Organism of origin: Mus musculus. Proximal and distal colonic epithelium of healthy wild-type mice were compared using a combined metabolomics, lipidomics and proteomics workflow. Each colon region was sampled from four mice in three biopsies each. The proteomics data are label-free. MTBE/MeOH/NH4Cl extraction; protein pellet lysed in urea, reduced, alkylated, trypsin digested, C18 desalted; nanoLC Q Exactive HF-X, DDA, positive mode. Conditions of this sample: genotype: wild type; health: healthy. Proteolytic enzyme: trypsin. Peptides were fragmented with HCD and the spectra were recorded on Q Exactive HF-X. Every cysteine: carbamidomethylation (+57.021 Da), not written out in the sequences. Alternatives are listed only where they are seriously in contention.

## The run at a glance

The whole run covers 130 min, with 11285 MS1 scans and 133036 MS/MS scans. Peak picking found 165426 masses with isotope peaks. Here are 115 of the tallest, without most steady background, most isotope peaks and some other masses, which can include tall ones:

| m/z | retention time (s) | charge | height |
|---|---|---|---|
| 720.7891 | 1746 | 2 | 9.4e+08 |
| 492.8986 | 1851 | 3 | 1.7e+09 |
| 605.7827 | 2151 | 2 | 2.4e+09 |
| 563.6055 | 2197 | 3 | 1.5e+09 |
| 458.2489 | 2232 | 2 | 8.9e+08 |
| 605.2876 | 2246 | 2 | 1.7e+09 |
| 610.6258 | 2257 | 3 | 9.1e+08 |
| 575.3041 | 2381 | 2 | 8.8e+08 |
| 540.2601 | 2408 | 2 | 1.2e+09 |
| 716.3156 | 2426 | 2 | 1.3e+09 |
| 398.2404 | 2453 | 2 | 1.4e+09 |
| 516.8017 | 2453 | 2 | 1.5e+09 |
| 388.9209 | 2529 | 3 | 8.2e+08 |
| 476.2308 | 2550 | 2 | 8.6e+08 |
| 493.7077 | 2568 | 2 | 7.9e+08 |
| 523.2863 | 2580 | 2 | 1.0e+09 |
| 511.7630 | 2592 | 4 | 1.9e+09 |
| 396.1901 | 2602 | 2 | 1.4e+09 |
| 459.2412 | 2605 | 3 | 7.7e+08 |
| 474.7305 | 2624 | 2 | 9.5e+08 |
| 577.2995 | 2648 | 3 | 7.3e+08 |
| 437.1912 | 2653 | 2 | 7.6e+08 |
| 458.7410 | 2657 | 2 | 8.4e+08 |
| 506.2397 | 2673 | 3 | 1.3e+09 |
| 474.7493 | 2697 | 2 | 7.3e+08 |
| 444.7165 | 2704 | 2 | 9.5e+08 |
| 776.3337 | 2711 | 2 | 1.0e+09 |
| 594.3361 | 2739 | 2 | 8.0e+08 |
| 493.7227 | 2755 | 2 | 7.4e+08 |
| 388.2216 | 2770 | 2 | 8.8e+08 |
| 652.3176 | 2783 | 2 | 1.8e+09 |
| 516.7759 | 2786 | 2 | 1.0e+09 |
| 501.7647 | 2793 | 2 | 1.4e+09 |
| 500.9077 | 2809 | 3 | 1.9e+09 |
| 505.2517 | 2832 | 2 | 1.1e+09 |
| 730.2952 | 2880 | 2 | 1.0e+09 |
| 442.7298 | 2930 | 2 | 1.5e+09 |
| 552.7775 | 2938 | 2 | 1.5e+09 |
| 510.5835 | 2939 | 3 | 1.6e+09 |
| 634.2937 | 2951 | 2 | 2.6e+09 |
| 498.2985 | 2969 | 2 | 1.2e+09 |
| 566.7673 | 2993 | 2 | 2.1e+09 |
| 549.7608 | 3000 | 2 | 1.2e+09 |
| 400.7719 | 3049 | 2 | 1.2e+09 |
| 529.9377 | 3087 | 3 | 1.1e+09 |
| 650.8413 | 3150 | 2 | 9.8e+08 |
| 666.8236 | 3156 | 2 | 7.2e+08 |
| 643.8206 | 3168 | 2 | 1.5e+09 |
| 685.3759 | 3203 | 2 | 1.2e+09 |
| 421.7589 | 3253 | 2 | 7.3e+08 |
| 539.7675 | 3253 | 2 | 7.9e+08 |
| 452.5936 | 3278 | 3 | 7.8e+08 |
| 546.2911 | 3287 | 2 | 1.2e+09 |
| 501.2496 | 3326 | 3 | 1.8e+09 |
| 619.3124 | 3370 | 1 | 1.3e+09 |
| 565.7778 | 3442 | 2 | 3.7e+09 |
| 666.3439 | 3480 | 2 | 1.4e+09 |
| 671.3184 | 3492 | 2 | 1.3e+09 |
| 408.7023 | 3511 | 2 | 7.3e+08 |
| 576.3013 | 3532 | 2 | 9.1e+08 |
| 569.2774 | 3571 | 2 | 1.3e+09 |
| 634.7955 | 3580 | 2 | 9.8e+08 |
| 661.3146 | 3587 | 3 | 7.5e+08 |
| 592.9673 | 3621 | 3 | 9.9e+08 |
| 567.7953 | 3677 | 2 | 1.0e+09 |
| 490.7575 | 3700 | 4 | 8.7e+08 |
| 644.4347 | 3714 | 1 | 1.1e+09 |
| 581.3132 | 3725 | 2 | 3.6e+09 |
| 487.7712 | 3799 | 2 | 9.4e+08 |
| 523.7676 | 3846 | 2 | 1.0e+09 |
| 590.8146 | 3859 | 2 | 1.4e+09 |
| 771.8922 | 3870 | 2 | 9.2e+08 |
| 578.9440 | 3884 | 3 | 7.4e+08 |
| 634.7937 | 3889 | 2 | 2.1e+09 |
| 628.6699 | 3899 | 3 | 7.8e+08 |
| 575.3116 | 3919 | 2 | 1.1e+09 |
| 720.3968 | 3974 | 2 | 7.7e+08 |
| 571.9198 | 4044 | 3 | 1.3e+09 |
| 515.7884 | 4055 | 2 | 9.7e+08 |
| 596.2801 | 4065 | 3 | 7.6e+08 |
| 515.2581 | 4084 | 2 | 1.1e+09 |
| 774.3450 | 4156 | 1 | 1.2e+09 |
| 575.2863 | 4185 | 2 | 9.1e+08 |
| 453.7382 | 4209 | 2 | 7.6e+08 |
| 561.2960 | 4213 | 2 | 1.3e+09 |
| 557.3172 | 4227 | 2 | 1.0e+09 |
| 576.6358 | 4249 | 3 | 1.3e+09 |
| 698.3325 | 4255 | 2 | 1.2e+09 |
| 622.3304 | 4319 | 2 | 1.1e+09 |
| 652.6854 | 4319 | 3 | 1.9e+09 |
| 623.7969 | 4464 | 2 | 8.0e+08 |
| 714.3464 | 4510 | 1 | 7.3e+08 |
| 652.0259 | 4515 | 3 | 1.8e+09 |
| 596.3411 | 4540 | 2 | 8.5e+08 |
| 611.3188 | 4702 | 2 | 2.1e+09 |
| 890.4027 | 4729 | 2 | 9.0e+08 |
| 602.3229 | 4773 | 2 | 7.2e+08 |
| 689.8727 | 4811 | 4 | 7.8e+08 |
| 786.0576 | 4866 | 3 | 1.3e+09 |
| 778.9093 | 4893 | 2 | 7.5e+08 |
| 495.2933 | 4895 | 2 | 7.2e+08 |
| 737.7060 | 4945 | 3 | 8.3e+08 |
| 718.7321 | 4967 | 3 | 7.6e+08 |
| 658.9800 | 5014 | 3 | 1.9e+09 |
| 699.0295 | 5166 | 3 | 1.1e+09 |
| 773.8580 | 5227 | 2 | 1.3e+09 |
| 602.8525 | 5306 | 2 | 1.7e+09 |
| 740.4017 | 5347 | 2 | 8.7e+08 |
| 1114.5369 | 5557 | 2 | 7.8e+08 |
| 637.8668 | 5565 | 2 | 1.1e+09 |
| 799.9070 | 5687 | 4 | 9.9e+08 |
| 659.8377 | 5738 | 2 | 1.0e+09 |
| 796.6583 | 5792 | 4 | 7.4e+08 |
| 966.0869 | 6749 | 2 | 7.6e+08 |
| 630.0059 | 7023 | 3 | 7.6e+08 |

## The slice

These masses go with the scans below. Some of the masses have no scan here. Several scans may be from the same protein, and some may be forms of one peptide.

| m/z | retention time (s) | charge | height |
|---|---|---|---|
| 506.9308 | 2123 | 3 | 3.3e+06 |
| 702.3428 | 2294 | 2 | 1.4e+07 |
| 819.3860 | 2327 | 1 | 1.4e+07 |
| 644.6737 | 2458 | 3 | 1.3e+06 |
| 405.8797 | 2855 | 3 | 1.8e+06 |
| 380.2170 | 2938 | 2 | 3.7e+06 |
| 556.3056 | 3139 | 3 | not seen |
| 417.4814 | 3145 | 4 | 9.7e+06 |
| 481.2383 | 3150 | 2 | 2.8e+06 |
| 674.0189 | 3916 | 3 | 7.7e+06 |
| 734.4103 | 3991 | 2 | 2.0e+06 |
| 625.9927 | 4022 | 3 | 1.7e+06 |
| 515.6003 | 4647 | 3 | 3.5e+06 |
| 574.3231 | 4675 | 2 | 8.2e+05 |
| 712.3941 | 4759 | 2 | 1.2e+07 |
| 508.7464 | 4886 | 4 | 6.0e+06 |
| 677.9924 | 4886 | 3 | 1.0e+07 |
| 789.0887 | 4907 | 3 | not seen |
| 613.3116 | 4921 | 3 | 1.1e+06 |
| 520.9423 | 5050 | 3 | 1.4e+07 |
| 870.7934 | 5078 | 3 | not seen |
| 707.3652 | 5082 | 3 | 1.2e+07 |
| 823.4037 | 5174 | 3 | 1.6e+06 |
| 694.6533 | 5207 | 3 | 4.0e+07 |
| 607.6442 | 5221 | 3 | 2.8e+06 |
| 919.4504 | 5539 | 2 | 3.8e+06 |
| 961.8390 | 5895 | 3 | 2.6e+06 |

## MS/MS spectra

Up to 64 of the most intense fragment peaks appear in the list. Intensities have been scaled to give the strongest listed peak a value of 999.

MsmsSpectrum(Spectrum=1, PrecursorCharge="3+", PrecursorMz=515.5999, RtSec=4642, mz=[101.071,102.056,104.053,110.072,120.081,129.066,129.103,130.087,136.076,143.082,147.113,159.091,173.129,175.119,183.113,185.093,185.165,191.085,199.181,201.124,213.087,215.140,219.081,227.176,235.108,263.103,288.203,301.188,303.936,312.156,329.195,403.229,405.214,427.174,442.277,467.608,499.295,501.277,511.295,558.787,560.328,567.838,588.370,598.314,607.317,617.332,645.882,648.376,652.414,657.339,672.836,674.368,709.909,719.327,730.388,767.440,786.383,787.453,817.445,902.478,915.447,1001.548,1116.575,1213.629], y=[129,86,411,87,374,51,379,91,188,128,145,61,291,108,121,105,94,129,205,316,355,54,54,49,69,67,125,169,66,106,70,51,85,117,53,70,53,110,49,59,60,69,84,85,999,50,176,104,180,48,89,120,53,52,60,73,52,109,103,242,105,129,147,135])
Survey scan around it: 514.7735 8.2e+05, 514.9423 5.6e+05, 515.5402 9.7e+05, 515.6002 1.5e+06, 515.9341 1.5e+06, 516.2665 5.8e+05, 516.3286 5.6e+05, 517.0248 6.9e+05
Peak identities:
147.113 → y(1) +K
301.188 → y(3) +GP
560.328 → y(5) +MK
674.368 → y(6) +N
787.453 → y(7) +L
902.478 → y(8) +D
1001.548 → y(9) +V
501.277 → y(9)^2
1116.575 → y(10) +D
558.787 → y(10)^2
1213.629 → y(11) +P
607.317 → y(11)^2
405.214 → y(11)^3
672.836 → y(12)^2 +M
201.124 → b(2) +IS
129.103 → y(1)-H2O
130.087 → y(1)-NH3
657.339 → y(6)-NH3
598.314 → y(11)-H2O^2
183.113 → b(2)-H2O
173.129 → a(2)
185.093 → int(PD-CO)
191.085 → int(SM-CO)
213.087 → int(PD)
219.081 → int(SM)
312.156 → int(PDV)
104.053 → M immonium
Top candidate: ISMPDVDLNMKGPK
How sure: near certain, 99%
Another precursor seems to contribute: FDDPLLGPR, charge 2, m/z 515.28; its peaks: y(1) 175.119, b(2) 263.103, y(3) 329.195, y(4) 442.277, y(6) 652.414, y(7) 767.440

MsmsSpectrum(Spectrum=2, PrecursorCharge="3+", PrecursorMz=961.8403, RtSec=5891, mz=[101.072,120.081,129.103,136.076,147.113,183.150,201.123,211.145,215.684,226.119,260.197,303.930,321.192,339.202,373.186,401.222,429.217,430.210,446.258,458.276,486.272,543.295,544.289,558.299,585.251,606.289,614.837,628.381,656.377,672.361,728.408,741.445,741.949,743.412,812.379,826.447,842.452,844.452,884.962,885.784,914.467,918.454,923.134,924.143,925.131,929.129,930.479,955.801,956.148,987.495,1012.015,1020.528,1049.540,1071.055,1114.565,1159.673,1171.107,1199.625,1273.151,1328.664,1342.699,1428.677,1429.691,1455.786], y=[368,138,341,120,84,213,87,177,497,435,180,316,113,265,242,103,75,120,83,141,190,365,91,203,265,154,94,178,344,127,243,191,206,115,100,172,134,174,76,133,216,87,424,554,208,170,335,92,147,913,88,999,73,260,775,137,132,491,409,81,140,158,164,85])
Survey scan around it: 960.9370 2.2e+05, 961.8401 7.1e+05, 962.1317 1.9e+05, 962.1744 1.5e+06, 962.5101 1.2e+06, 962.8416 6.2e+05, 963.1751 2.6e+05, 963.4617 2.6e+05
Peak identities:
147.113 → y(1) +K
260.197 → y(2) +L
446.258 → y(4) +GE
606.289 → y(5) +C
930.479 → y(8) +PQV
987.495 → y(9) +G
558.299 → y(10)^2 +K
614.837 → y(11)^2 +I
1342.699 → y(12) +N
1455.786 → y(13) +I
728.408 → y(13)^2
842.452 → y(15)^2 +LD
1020.528 → y(19)^2
1071.055 → y(20)^2 +T
1114.565 → y(21)^2 +S
1171.107 → y(22)^2 +I
1199.625 → y(23)^2 +G
1273.151 → y(24)^2 +F
924.143 → y(26)^3 +PQ
211.145 → b(2) +LP
339.202 → b(3) +Q
486.272 → b(4) +F
543.295 → b(5) +G
656.377 → b(6) +I
743.412 → b(7) +S
844.452 → b(8) +T
1428.677 → b(14)
129.103 → y(1)-H2O
1012.015 → y(19)-NH3^2
1328.664 → y(25)-NH3^2
321.192 → b(3)-H2O
826.447 → b(8)-H2O
183.150 → a(2)
458.276 → a(4)
628.381 → a(6)
956.148 → p-NH3^3
201.123 → int(IS)
226.119 → int(PQ)
373.186 → int(PQF)
430.210 → int(PQFG)
585.251 → int(PGSDLD)
101.072 → Q immonium
120.081 → F immonium
1429.691 → b(14)+i
Top candidate: LPQFGISTPGSDLDINIKGPQVCGELK
How sure: near certain, 99%

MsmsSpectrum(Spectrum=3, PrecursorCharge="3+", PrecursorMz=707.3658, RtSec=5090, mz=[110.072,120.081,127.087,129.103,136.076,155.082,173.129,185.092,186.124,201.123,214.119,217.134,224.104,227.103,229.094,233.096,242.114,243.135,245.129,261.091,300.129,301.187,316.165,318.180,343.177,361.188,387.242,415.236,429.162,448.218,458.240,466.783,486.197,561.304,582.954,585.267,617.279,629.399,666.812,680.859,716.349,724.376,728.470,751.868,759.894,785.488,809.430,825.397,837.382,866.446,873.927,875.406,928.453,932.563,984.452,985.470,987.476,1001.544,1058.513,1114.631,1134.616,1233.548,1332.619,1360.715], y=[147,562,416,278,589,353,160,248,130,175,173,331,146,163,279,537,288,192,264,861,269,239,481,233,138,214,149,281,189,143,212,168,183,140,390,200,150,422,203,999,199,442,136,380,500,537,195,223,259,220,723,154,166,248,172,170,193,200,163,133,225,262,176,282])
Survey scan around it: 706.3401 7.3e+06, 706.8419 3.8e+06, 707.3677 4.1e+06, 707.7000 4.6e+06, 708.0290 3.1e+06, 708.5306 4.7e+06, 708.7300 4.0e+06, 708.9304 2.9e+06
Peak identities:
301.187 → y(3) +GPK
629.399 → y(6) +SLK
728.470 → y(7) +V
785.488 → y(8) +G
932.563 → y(9) +F
466.783 → y(9)^2
1134.616 → y(11) +SD
1360.715 → y(13) +PE
680.859 → y(13)^2
724.376 → y(14)^2 +S
759.894 → y(15)^2 +A
809.430 → y(16)^2 +V
866.446 → y(17)^2 +N
155.082 → b(2) +GP
242.114 → b(3) +S
987.476 → b(20)^2
129.103 → y(1)-H2O
224.104 → b(3)-H2O
486.197 → b(5)-NH3
585.267 → b(6)-NH3
127.087 → a(2)
214.119 → a(3)
361.188 → int(FNV)
429.162 → int(PESD)
120.081 → F immonium
Top candidate: GPSFNVASPESDFGVSLKGPK
How sure: very likely, 90%
Another precursor seems to contribute: NNALNQVVLWDK, charge 2, m/z 707.38; its peaks: b(2) 229.094, b(3) 300.129, y(3) 448.218, y(4) 561.304, y(8) 1001.544, y(9) 1114.631

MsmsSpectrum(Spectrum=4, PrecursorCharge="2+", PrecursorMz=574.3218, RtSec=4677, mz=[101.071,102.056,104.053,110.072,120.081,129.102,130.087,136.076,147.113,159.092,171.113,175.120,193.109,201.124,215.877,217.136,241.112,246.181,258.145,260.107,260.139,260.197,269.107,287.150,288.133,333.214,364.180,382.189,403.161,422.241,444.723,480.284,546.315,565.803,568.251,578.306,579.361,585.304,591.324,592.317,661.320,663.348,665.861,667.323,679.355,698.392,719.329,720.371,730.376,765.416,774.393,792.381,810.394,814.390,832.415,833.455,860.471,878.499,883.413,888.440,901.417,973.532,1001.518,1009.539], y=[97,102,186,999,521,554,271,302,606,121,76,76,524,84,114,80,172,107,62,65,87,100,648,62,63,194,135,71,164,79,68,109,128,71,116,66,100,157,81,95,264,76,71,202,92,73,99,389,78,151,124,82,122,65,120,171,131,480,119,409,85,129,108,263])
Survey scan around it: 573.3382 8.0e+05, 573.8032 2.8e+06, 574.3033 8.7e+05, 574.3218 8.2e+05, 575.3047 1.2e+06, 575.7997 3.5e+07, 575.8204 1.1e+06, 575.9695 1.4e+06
Peak identities:
147.113 → y(1) +K
260.197 → y(2) +I
661.320 → b(5)
774.393 → b(6) +I
888.440 → b(7) +N
444.723 → b(7)^2
1001.518 → b(8) +I
129.102 → y(1)-H2O
130.087 → y(1)-NH3
287.150 → b(2)-NH3
973.532 → a(8)
565.803 → p-NH3^2
102.056 → E immonium
104.053 → M immonium
120.081 → F immonium
Top candidate: FRMPEINIK
How sure: near certain, 98%
Another precursor seems to contribute: HMLADVFSVK, charge 2, m/z 573.80; its peaks: y(2) 246.181, b(2) 269.107, y(3) 333.214, b(3) 382.189, y(4) 480.284, b(5) 568.251, b(6) 667.323, y(7) 765.416, b(7) 814.390, y(8) 878.499, y(9) 1009.539

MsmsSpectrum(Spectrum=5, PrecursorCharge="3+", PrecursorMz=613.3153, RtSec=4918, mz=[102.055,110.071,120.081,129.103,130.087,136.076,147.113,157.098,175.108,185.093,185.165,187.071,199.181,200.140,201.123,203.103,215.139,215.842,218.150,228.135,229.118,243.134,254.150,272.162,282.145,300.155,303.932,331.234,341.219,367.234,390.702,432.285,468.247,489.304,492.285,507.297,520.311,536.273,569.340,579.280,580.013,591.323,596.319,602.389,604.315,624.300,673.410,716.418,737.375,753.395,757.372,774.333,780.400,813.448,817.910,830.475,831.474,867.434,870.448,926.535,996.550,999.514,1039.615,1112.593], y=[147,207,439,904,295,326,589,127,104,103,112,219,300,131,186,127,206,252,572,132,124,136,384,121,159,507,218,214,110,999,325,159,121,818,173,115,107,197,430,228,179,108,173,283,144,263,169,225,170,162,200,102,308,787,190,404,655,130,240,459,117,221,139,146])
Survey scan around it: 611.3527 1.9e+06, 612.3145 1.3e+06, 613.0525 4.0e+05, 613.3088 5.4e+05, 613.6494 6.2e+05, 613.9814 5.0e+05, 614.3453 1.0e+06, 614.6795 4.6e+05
Peak identities:
147.113 → y(1) +K
780.400 → y(6)
390.702 → y(6)^2
867.434 → y(7) +S
187.071 → b(2) +EG
757.372 → b(7)
870.448 → b(8) +I
129.103 → y(1)-H2O
130.087 → y(1)-NH3
817.910 → y(14)-NH3^2
102.055 → a(1)
120.081 → F immonium
Top candidate: EGVKDIDITSPEFM[+15.9949]IK
How sure: very likely, 90%

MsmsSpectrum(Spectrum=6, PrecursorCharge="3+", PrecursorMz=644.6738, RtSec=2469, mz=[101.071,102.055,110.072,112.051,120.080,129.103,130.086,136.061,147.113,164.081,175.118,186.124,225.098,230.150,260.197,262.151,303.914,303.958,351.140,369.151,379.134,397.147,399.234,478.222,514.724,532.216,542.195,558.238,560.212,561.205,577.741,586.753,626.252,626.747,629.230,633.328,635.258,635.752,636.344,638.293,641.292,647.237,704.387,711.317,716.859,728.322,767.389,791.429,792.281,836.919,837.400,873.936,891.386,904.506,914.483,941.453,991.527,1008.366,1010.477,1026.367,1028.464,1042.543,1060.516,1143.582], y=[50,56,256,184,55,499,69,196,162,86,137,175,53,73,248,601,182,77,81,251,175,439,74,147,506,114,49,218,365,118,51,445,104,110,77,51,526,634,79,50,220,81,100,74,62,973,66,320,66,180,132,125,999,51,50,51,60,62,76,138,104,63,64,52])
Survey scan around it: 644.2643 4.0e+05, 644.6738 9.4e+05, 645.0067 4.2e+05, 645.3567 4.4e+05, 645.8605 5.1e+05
Peak identities:
147.113 → y(1) +K
260.197 → y(2) +L
704.387 → y(7)
791.429 → y(8) +S
904.506 → y(9) +I
991.527 → y(10) +S
716.859 → y(15)^2
767.389 → y(16)^2 +T
873.936 → y(19)^2 +GGV
186.124 → b(2) +GK
399.234 → b(5) +GGV
941.453 → b(11)
836.919 → b(19)^2
129.103 → y(1)-H2O
130.086 → y(1)-NH3
1010.477 → b(12)-H2O
102.055 → E immonium
Top candidate: GKGGVTGSPEASISGSKGDLK
How sure: very likely, 90%

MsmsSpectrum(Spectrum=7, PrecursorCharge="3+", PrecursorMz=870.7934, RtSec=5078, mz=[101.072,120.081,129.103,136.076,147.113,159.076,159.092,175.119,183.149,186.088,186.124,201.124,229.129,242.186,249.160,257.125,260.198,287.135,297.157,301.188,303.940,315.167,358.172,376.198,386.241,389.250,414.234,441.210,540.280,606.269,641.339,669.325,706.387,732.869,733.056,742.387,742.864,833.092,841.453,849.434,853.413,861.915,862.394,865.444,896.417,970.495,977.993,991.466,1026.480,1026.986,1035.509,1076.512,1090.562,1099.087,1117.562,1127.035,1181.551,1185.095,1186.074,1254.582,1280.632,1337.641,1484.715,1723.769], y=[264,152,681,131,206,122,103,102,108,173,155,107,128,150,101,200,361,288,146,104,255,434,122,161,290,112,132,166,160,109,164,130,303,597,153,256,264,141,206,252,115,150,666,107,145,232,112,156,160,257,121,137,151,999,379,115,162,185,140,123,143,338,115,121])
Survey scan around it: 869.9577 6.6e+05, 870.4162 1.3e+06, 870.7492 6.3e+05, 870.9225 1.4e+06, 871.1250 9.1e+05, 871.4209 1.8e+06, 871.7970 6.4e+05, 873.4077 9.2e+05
Peak identities:
147.113 → y(1) +K
260.198 → y(2) +I
849.434 → y(15)^2
977.993 → y(18)^2 +ASV
1035.509 → y(19)^2 +D
1185.095 → y(22)^2 +GEI
833.092 → y(23)^3 +K
242.186 → b(2) +LK
129.103 → y(1)-H2O
1026.986 → y(19)-NH3^2
101.072 → Q immonium
Top candidate: LKGEIDASVPEMEADLRGPQVDIK
How sure: very likely, 90%

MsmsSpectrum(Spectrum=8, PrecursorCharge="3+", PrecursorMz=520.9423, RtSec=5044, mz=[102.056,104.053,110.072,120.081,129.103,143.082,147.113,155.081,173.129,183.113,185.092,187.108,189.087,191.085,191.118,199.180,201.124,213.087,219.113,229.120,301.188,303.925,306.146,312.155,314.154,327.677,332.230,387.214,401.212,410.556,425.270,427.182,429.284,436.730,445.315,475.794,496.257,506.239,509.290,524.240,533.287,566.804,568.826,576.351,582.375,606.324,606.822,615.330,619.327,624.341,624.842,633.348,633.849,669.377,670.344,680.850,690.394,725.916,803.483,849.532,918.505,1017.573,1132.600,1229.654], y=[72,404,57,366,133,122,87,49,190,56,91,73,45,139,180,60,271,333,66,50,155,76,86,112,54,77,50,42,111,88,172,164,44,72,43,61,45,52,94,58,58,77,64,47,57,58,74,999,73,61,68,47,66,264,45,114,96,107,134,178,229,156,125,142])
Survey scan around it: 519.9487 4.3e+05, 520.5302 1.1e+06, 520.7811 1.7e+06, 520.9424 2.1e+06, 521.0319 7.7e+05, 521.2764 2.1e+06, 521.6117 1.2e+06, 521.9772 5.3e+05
Peak identities:
147.113 → y(1) +K
301.188 → y(3) +GP
429.284 → y(4) +K
576.351 → y(5) +F
690.394 → y(6) +N
803.483 → y(7) +L
918.505 → y(8) +D
1017.573 → y(9) +V
509.290 → y(9)^2
1132.600 → y(10) +D
566.804 → y(10)^2
1229.654 → y(11) +P
615.330 → y(11)^2
410.556 → y(11)^3
680.850 → y(12)^2 +M
201.124 → b(2) +IS
129.103 → y(1)-H2O
606.324 → y(11)-H2O^2
606.822 → y(11)-NH3^2
183.113 → b(2)-H2O
314.154 → b(3)-H2O
173.129 → a(2)
155.081 → int(GP)
185.092 → int(PD-CO)
213.087 → int(PD)
229.120 → int(DL)
312.155 → int(PDV)
427.182 → int(PDVD)
104.053 → M immonium
120.081 → F immonium
Top candidate: ISMPDVDLNFKGPK
How sure: near certain, 99%

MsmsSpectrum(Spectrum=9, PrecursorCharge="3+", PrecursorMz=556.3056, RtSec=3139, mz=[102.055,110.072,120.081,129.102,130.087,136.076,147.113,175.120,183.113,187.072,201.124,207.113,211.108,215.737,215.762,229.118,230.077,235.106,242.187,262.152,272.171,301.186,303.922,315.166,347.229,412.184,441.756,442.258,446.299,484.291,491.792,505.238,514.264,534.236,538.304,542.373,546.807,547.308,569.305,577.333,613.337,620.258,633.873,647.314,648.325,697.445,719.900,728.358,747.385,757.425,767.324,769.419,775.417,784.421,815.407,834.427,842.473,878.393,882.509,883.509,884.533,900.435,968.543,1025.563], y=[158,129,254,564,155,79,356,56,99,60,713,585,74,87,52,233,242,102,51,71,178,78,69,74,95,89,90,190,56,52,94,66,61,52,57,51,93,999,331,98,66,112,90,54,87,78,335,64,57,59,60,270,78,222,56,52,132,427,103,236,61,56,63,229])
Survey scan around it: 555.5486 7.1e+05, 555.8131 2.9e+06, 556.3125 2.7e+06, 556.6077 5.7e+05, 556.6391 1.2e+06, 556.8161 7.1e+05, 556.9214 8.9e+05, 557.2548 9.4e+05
Peak identities:
147.113 → y(1) +K
301.186 → y(3) +GP
968.543 → y(9)
1025.563 → y(10) +G
577.333 → y(11)^2 +K
633.873 → y(12)^2 +L
719.900 → y(14)^2 +GD
784.421 → y(15)^2 +E
229.118 → b(2) +VE
129.102 → y(1)-H2O
130.087 → y(1)-NH3
775.417 → y(15)-H2O^2
211.108 → b(2)-H2O
201.124 → a(2)
102.055 → E immonium
Top candidate: VEGDLKGPDVDIKGPK
How sure: near certain, 99%

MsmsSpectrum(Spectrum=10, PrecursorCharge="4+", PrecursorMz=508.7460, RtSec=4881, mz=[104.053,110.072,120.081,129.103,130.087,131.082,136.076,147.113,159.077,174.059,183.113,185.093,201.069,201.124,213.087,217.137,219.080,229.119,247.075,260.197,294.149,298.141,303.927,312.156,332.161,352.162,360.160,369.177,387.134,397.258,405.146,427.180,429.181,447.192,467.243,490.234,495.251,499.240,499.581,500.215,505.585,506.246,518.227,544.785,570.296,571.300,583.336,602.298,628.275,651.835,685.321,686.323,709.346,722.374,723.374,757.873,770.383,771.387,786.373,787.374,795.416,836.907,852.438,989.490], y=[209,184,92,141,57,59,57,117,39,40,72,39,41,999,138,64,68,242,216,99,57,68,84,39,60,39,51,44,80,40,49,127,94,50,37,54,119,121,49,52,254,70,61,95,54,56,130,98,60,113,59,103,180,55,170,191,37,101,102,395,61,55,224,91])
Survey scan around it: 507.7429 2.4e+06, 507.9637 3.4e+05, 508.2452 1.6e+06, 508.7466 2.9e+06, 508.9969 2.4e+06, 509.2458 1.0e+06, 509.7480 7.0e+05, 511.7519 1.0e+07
Peak identities:
147.113 → y(1) +K
260.197 → y(2) +L
397.258 → y(3) +H
583.336 → y(4) +W
795.416 → y(6) +PD
852.438 → y(7) +G
989.490 → y(8) +H
495.251 → y(8)^2
544.785 → y(9)^2 +V
602.298 → y(10)^2 +D
651.835 → y(11)^2 +V
709.346 → y(12)^2 +D
757.873 → y(13)^2 +P
505.585 → y(13)^3
836.907 → y(15)^2 +SA
247.075 → b(2) +MD
360.160 → b(3) +I
447.192 → b(4) +S
518.227 → b(5) +A
129.103 → y(1)-H2O
130.087 → y(1)-NH3
429.181 → b(4)-H2O
500.215 → b(5)-H2O
219.080 → a(2)
332.161 → a(3)
490.234 → a(5)
131.082 → int(SA-CO)
159.077 → int(SA)
183.113 → int(IS-H2O)
185.093 → int(PD-CO)
201.124 → int(IS)
213.087 → int(PD)
229.119 → int(DI)
312.156 → int(PDV)
352.162 → int(DVH)
427.180 → int(PDVD)
104.053 → M immonium
110.072 → H immonium
Top candidate: MDISAPDVDVHGPDWHLK
How sure: near certain, 99%

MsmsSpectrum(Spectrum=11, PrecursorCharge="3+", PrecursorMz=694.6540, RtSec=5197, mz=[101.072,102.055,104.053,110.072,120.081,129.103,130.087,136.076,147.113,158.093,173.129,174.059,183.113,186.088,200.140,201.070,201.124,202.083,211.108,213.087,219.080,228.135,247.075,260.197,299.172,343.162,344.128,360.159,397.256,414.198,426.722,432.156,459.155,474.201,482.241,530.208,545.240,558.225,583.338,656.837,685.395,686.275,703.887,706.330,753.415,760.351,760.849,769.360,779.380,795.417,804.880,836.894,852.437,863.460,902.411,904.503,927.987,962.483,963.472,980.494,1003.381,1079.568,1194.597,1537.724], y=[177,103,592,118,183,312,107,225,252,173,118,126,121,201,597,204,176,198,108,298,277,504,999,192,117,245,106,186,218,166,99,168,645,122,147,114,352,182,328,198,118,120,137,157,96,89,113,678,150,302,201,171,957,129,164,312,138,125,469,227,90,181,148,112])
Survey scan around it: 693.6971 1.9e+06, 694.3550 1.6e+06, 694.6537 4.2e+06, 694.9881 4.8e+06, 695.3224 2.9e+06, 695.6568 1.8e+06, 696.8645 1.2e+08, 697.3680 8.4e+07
Peak identities:
147.113 → y(1) +K
260.197 → y(2) +L
397.256 → y(3) +H
583.338 → y(4) +W
795.417 → y(6) +PD
852.437 → y(7) +G
426.722 → y(7)^2
980.494 → y(8) +Q
1079.568 → y(9) +V
1194.597 → y(10) +D
1537.724 → y(13) +PDM
769.360 → y(13)^2
804.880 → y(14)^2 +A
247.075 → b(2) +MD
360.159 → b(3) +I
474.201 → b(4) +N
545.240 → b(5) +A
1003.381 → b(9)
129.103 → y(1)-H2O
130.087 → y(1)-NH3
962.483 → y(8)-H2O
963.472 → y(8)-NH3
482.241 → y(8)-NH3^2
760.351 → y(13)-H2O^2
760.849 → y(13)-NH3^2
219.080 → a(2)
158.093 → int(NA-CO)
186.088 → int(NA)
200.140 → int(IN-CO)
213.087 → int(PD)
228.135 → int(IN)
299.172 → int(INA)
343.162 → int(DIN)
344.128 → int(PDM)
414.198 → int(DINA)
459.155 → int(PDMD)
558.225 → int(PDMDV)
101.072 → Q immonium
104.053 → M immonium
110.072 → H immonium
Top candidate: MDINAPDMDVQGPDWHLK
How sure: near certain, 99%

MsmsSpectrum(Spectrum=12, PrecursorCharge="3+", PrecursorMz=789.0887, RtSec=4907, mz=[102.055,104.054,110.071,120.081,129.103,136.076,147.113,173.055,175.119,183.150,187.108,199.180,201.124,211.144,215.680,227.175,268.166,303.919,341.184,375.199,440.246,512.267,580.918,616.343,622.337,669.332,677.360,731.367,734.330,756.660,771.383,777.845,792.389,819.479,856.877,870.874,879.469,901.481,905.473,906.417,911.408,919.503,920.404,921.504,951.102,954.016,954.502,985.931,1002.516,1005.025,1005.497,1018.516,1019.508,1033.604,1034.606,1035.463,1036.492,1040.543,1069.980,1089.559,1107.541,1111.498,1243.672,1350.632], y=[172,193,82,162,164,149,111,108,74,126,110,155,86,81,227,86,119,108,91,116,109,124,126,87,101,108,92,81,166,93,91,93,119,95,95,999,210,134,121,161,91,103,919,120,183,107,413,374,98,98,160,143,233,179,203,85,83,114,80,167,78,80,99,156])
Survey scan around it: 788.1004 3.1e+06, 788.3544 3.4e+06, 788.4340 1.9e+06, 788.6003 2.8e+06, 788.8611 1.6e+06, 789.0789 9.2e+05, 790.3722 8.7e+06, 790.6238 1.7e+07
Peak identities:
147.113 → y(1) +K
512.267 → y(4) +PHM
954.502 → y(18)^2
1005.025 → y(19)^2 +T
1040.543 → y(20)^2 +A
187.108 → b(2) +VS
129.103 → y(1)-H2O
268.166 → b(3)-H2O
102.055 → E immonium
104.054 → M immonium
110.071 → H immonium
Top candidate: VSVATPDVSLEASEGAVKLPHMK
How sure: very likely, 90%

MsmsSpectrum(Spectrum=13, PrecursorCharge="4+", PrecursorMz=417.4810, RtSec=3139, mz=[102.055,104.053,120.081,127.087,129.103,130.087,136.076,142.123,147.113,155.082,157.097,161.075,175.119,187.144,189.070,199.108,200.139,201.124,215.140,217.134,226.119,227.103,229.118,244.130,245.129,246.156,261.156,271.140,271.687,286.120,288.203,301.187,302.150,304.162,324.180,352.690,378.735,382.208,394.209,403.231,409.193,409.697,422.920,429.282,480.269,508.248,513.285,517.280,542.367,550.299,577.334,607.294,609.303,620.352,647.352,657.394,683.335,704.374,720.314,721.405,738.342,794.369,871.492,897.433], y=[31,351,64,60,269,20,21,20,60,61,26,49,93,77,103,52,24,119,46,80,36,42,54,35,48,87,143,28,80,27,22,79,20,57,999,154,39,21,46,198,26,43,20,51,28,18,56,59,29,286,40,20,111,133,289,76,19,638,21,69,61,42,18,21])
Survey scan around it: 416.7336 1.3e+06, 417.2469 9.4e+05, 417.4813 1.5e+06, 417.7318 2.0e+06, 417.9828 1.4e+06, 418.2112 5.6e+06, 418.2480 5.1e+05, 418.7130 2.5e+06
Same neutral mass as scan 9, in a different charge state and at about the same time. Recurring here: that scan's b(2), y(1), y(3) and y(11)^2.
Peak identities:
147.113 → y(1) +K
301.187 → y(3) +GP
429.282 → y(4) +K
542.367 → y(5) +I
271.687 → y(5)^2
657.394 → y(6) +D
378.735 → y(7)^2 +V
871.492 → y(8) +D
513.285 → y(10)^2 +GP
577.334 → y(11)^2 +K
422.920 → y(12)^3 +L
480.269 → y(14)^3 +GD
229.118 → b(2) +VE
129.103 → y(1)-H2O
130.087 → y(1)-NH3
201.124 → a(2)
102.055 → E immonium
Top candidate: VEGDLKGPDVDIKGPK
How sure: very likely, 90%

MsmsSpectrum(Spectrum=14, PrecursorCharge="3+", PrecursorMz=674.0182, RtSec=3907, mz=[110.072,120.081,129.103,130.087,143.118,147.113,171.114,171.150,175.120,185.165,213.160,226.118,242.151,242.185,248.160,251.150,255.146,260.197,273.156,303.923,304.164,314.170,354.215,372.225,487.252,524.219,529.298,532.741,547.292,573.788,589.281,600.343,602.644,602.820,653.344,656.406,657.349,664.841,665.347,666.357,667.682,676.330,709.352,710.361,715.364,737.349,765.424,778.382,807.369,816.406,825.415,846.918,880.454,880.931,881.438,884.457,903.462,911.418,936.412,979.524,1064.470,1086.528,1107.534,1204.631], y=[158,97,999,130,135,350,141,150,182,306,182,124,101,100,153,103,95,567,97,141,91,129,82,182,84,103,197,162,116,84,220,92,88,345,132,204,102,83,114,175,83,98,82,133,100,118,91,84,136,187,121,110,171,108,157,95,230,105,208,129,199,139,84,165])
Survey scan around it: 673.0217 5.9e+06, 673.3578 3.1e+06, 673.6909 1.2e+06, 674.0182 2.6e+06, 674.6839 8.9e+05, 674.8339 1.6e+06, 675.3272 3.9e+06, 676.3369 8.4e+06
Peak identities:
147.113 → y(1) +K
260.197 → y(2) +L
529.298 → y(5) +GPD
666.357 → y(6) +H
765.424 → y(7) +V
880.454 → y(8) +D
979.524 → y(9) +V
1204.631 → y(11) +PQ
602.820 → y(11)^2
653.344 → y(12)^2 +T
273.156 → b(3) +GSK
372.225 → b(4) +V
487.252 → b(5) +D
600.343 → b(6) +I
715.364 → b(7) +D
816.406 → b(8) +T
880.931 → b(17)^2
129.103 → y(1)-H2O
130.087 → y(1)-NH3
242.185 → y(2)-H2O
255.146 → b(3)-H2O
354.215 → b(4)-H2O
314.170 → int(VDV)
110.072 → H immonium
881.438 → b(17)^2+i
Top candidate: GSKVDIDTPQVDVHGPDLK
How sure: near certain, 99%

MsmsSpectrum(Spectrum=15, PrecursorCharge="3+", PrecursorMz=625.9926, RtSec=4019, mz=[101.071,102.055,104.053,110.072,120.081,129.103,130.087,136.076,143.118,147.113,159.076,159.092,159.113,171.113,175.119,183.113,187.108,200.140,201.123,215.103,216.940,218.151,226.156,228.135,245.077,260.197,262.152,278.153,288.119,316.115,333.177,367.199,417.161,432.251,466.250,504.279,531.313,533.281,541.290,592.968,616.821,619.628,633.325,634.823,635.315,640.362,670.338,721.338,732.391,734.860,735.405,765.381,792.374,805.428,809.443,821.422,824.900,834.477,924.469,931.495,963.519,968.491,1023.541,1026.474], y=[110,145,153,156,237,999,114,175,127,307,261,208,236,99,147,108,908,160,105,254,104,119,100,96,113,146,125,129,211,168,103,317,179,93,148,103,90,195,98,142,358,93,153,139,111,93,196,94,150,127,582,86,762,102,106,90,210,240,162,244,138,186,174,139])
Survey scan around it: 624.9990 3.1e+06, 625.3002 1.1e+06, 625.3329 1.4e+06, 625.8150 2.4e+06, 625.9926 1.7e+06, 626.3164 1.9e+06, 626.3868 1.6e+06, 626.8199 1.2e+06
Peak identities:
147.113 → y(1) +K
278.153 → y(2) +M
931.495 → y(8)
466.250 → y(8)^2
824.900 → y(15)^2
592.968 → y(16)^3 +K
129.103 → y(1)-H2O
130.087 → y(1)-NH3
102.055 → E immonium
104.053 → M immonium
Top candidate: VKGDMDVTVPKIEGEMK
How sure: very likely, 90%
Another precursor seems to contribute: TGEEVGFVVDAK, charge 2, m/z 625.81; its peaks: b(2) 159.076, y(2) 218.151, b(3) 288.119, y(3) 333.177, b(4) 417.161, y(5) 531.313, y(7) 735.405, y(8) 834.477, y(9) 963.519

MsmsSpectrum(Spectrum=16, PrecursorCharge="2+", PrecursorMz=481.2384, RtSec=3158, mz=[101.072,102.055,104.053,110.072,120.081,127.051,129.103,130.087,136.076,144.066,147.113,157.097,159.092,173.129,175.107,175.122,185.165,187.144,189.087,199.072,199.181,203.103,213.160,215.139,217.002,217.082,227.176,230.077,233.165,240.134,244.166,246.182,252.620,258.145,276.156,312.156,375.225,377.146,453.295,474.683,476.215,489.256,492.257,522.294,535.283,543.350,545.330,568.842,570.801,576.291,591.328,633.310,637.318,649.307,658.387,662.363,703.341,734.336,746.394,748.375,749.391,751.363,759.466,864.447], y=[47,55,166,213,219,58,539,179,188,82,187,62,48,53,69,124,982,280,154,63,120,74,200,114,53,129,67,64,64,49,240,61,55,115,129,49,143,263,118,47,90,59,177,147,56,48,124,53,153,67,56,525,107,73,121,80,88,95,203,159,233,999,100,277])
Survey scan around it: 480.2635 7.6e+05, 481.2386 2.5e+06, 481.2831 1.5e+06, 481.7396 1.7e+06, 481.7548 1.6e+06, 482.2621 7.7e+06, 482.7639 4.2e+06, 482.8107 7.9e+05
Peak identities:
147.113 → y(1) +K
244.166 → y(2) +P
543.350 → y(5) +VTV
658.387 → y(6) +D
129.103 → y(1)-H2O
130.087 → y(1)-NH3
104.053 → M immonium
Top candidate: GDMDVTVPK
How sure: very likely, 90%

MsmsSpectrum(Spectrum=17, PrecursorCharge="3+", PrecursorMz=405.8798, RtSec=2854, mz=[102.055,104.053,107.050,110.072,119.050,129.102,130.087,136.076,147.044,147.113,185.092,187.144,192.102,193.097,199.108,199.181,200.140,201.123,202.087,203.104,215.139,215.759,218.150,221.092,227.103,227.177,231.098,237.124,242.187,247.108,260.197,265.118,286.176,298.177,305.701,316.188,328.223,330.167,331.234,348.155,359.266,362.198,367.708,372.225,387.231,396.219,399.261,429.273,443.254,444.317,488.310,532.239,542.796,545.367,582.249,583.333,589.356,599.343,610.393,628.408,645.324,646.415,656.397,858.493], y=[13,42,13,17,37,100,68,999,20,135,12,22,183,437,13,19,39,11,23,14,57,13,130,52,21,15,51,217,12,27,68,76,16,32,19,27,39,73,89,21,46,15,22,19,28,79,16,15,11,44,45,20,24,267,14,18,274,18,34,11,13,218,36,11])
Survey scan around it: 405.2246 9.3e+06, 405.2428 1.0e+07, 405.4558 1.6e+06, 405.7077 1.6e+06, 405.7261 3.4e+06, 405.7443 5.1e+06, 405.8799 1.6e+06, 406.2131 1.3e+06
Peak identities:
147.113 → y(1) +K
372.225 → y(3) +PQ
858.493 → y(7)
542.796 → y(9)^2 +PE
362.198 → y(9)^3
129.102 → y(1)-H2O
130.087 → y(1)-NH3
102.055 → E immonium
104.053 → M immonium
Top candidate: MPEMNIKPQK
How sure: very likely, 90%
Another precursor seems to contribute: YTTLIAK, charge 2, m/z 405.24; its peaks: y(2) 218.150, b(2) 265.118, y(3) 331.234, y(4) 444.317, y(5) 545.367, y(6) 646.415

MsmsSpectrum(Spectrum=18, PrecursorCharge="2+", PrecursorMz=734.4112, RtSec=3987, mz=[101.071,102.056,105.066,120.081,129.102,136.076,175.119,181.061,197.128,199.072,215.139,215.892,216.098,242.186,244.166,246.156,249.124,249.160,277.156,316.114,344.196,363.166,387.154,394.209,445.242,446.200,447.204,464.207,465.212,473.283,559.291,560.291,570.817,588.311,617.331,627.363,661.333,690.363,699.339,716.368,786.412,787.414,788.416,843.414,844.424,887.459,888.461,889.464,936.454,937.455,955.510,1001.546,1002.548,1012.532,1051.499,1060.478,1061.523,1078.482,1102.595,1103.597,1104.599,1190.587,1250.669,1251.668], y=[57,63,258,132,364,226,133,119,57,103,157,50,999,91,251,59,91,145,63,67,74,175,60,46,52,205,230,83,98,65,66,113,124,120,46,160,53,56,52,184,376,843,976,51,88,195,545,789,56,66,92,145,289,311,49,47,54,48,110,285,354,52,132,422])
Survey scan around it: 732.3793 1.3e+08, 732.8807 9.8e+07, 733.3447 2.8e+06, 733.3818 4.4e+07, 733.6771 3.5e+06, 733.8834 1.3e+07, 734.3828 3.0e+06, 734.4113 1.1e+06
Peak identities:
244.166 → y(2) +PK
955.510 → y(9)
1012.532 → y(10) +G
570.817 → y(11)^2 +K
627.363 → y(12)^2 +L
129.102 → y(1)-H2O
102.056 → E immonium
Top candidate: VDLKGPEVDISAPK
How sure: very likely, 90%
Another precursor seems to contribute: ELEDRFASEANGYQDNIAR, charge 3, m/z 733.34; its peaks: y(1) 175.119, y(2) 246.156, y(4) 473.283, y(5) 588.311, y(6) 716.368, y(8) 936.454

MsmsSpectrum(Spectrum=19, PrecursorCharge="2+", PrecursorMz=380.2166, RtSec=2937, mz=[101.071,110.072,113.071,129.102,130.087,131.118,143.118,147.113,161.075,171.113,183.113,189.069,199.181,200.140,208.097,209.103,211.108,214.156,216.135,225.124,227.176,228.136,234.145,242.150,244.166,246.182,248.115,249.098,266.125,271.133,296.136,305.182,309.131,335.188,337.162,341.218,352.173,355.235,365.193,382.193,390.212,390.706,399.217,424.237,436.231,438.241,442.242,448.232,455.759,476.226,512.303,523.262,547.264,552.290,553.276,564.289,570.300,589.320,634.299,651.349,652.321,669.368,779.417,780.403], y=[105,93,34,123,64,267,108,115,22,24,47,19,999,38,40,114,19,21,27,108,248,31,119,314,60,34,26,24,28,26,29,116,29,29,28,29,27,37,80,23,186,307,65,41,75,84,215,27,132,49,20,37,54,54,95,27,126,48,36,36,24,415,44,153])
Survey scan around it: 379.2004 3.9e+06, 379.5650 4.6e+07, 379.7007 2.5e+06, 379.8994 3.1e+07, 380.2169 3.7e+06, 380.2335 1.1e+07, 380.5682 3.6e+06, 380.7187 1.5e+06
Peak identities:
147.113 → y(1) +K
246.182 → y(2) +V
589.320 → y(5) +EVD
171.113 → b(2) +GL
129.102 → y(1)-H2O
130.087 → y(1)-NH3
143.118 → a(2)
Top candidate: GLEVDVK
How sure: very likely, 90%

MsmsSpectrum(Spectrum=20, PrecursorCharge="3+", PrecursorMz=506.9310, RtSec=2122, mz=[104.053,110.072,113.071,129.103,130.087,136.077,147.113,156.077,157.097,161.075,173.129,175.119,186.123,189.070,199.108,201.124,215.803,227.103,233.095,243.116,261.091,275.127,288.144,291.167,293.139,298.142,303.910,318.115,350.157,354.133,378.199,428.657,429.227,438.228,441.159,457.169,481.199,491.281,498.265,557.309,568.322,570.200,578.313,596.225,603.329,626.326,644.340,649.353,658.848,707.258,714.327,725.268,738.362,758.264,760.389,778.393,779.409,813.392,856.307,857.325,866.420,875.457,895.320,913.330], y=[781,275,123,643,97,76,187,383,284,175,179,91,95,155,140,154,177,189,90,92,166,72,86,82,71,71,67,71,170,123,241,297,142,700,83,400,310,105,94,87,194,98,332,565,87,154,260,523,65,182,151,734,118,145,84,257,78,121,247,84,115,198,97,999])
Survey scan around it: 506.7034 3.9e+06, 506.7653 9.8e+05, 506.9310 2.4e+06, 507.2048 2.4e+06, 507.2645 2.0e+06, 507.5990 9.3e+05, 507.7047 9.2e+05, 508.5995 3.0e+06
Relative to scan 6, this peptide measures about 413.23 Da lighter. The peaks in common include scan 6's b(2) and y(1). Moved by the same mass: scan 6's y(7) to 291.167 (y(3) here), y(8) to 378.199 (y(4) here), y(9) to 491.281 (y(5) here).
Peak identities:
147.113 → y(1) +K
291.167 → y(3) +GS
378.199 → y(4) +S
491.281 → y(5) +I
578.313 → y(6) +S
649.353 → y(7) +A
778.393 → y(8) +E
875.457 → y(9) +P
438.228 → y(9)^2
186.123 → b(2) +GK
557.309 → b(7)
644.340 → b(8) +S
129.103 → y(1)-H2O
130.087 → y(1)-NH3
760.389 → y(8)-H2O
429.227 → y(9)-H2O^2
113.071 → b(3)-H2O^2
626.326 → b(8)-H2O
298.142 → int(PEA)
Top candidate: GKGGVTGSPEASISGSK
How sure: near certain, 99%
Another precursor seems to contribute: VGMEDMGHH, charge 2, m/z 506.70; its peaks: y(1) 156.077, b(2) 157.097, y(3) 350.157, y(4) 481.199, y(5) 596.225, y(6) 725.268, y(7) 856.307, b(8) 857.325, y(8) 913.330

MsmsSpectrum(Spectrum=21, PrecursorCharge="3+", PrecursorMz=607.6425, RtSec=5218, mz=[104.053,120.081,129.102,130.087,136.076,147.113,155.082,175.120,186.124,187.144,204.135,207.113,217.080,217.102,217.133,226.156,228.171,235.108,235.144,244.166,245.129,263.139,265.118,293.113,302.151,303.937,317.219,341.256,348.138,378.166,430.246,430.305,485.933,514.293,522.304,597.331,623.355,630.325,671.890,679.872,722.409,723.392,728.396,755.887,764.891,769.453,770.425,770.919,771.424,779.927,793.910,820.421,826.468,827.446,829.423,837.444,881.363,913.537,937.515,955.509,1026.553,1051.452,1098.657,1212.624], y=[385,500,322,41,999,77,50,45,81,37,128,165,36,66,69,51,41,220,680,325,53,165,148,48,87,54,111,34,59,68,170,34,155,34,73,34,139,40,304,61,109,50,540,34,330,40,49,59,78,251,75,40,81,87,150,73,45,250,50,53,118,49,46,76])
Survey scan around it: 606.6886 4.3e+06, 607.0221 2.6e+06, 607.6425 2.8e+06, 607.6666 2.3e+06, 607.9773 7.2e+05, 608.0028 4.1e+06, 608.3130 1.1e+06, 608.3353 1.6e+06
Peak identities:
147.113 → y(1) +K
244.166 → y(2) +P
769.453 → y(7)
826.468 → y(8) +G
955.509 → y(9) +E
1026.553 → y(10) +A
679.872 → y(13)^2 +GFK
728.396 → y(14)^2 +P
485.933 → y(14)^3
793.910 → y(15)^2 +M
235.108 → b(2) +FS
129.102 → y(1)-H2O
130.087 → y(1)-NH3
226.156 → y(2)-H2O
348.138 → b(3)-H2O
207.113 → a(2)
302.151 → int(PGF)
430.246 → int(PGFK)
630.325 → int(PGFKAE)
104.053 → M immonium
120.081 → F immonium
Top candidate: FSMPGFKAEGPEVSLPK
How sure: very likely, 90%
Another precursor seems to contribute: YESDRTELGFTSFIR, charge 3, m/z 607.63; its peaks: y(1) 175.120, b(2) 293.113, y(4) 522.304, y(5) 623.355, y(6) 770.425, y(7) 827.446, b(7) 881.363

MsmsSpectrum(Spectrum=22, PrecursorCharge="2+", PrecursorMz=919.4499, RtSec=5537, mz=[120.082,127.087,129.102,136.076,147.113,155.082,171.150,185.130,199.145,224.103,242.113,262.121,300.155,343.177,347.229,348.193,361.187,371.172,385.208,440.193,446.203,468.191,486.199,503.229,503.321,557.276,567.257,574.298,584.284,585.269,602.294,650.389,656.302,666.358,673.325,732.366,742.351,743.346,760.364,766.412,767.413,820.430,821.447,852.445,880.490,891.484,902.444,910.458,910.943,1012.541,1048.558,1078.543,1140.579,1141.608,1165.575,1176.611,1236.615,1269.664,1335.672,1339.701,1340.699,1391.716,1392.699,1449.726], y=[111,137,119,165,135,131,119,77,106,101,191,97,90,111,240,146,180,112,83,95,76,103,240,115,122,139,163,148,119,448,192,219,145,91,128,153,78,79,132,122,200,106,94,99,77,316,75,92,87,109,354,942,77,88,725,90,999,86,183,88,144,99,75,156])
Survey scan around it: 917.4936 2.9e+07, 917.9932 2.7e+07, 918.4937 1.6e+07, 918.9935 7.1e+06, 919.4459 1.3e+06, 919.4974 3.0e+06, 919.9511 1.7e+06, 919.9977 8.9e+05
Against scan 3, the neutral mass is about 282.19 Da lighter. Shared peaks include that scan's b(2) and b(3). Shifted by that mass: scan 3's y(11) to 852.445 (y(8) here), y(13) to 1078.543 (y(10) here).
Peak identities:
147.113 → y(1) +K
347.229 → y(3) +SL
503.321 → y(5) +GV
650.389 → y(6) +F
852.445 → y(8) +SD
1078.543 → y(10) +PE
1165.575 → y(11) +S
1236.615 → y(12) +A
1335.672 → y(13) +V
1449.726 → y(14) +N
155.082 → b(2) +GP
242.113 → b(3) +S
503.229 → b(5) +FN
602.294 → b(6) +V
673.325 → b(7) +A
760.364 → b(8) +S
129.102 → y(1)-H2O
224.103 → b(3)-H2O
371.172 → b(4)-H2O
486.199 → b(5)-NH3
584.284 → b(6)-H2O
585.269 → b(6)-NH3
656.302 → b(7)-NH3
742.351 → b(8)-H2O
743.346 → b(8)-NH3
127.087 → a(2)
574.298 → a(6)
732.366 → a(8)
910.458 → p-H2O^2
910.943 → p-NH3^2
262.121 → int(FN)
361.187 → int(FNV)
446.203 → int(PSFN)
120.082 → F immonium
Top candidate: GPSFNVASPESDFGVSLK
How sure: near certain, 99%

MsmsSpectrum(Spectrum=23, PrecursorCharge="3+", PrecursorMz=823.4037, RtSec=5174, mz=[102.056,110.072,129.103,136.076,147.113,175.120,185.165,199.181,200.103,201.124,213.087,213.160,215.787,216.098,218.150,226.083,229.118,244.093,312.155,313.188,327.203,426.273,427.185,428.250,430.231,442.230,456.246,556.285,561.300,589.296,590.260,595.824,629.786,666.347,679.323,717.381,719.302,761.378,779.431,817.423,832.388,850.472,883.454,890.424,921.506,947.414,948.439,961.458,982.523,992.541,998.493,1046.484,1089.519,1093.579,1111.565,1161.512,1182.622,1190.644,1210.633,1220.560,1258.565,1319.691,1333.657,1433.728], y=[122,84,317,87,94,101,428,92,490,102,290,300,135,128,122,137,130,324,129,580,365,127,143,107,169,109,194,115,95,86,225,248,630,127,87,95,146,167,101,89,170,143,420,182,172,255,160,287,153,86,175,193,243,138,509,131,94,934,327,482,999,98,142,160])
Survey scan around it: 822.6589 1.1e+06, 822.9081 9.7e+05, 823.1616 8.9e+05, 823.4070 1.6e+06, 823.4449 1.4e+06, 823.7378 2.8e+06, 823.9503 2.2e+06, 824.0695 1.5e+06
Peak identities:
147.113 → y(1) +K
218.150 → y(2) +A
430.231 → y(4) +PD
590.260 → y(5) +C
719.302 → y(6) +E
832.388 → y(7) +L
947.414 → y(8) +D
1046.484 → y(9) +V
1161.512 → y(10) +D
1258.565 → y(11) +P
629.786 → y(11)^2
679.323 → y(12)^2 +V
761.378 → y(21)^3
428.250 → b(4)
883.454 → b(9)
442.230 → b(9)^2
982.523 → b(10) +V
1111.565 → b(11) +E
556.285 → b(11)^2
1210.633 → b(12) +V
129.103 → y(1)-H2O
201.124 → y(2)-NH3
312.155 → int(VPD)
427.185 → int(PDVD)
102.056 → E immonium
Top candidate: GELKGPSVDVEVPDVDLECPDAK
How sure: near certain, 99%

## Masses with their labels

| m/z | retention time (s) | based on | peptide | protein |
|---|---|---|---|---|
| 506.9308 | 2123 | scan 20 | GKGGVTGSPEASISGSK | Ahnak |
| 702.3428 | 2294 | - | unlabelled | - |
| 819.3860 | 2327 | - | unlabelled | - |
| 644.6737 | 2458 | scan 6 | GKGGVTGSPEASISGSKGDLK | Ahnak |
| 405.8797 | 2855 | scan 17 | MPEMNIKPQK | Ahnak |
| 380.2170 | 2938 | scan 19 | GLEVDVK | Ahnak |
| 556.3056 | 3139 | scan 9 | VEGDLKGPDVDIKGPK | Ahnak |
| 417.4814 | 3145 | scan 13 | VEGDLKGPDVDIKGPK | Ahnak |
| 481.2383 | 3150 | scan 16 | GDMDVTVPK | Ahnak |
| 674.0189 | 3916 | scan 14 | GSKVDIDTPQVDVHGPDLK | Ahnak |
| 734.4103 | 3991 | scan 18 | VDLKGPEVDISAPK | Ahnak |
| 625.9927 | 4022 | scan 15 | VKGDMDVTVPKIEGEMK | Ahnak |
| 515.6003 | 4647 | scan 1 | ISMPDVDLNMKGPK | Ahnak |
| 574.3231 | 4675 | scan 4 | FRMPEINIK | Ahnak |
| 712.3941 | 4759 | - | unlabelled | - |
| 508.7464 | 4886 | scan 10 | MDISAPDVDVHGPDWHLK | Ahnak |
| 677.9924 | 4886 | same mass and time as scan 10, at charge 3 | MDISAPDVDVHGPDWHLK | Ahnak |
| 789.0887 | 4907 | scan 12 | VSVATPDVSLEASEGAVKLPHMK | Ahnak |
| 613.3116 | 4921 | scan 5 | EGVKDIDITSPEFM[+15.9949]IK | Ahnak |
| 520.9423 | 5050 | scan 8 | ISMPDVDLNFKGPK | Ahnak |
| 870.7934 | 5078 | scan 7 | LKGEIDASVPEMEADLRGPQVDIK | Ahnak |
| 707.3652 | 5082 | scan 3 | GPSFNVASPESDFGVSLKGPK | Ahnak |
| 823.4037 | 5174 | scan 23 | GELKGPSVDVEVPDVDLECPDAK | Ahnak |
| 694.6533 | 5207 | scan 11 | MDINAPDMDVQGPDWHLK | Ahnak |
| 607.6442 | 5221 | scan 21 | FSMPGFKAEGPEVSLPK | Ahnak |
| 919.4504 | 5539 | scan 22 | GPSFNVASPESDFGVSLK | Ahnak |
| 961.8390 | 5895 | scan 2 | LPQFGISTPGSDLDINIKGPQVCGELK | Ahnak |

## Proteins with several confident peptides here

- Scans 1, 2, 3, 4, 5, 6, 7, 8, 9, 10, 11, 12, 13, 14, 15, 16, 17, 18, 19, 20, 21, 22 and 23: 22 peptides of AHNAK nucleoprotein (Ahnak, E9Q616). These scans cover residues 169-184, 606-612, 729-747, 1194-1224, 1261-1277, 1359-1376, 1562-1571, 1893-1930, 1994-2016, 2716-2731, 3055-3068, 3948-3965, 4615-4623, 5165-5214, 5318-5338 and 5497-5517 of its 5656 residues.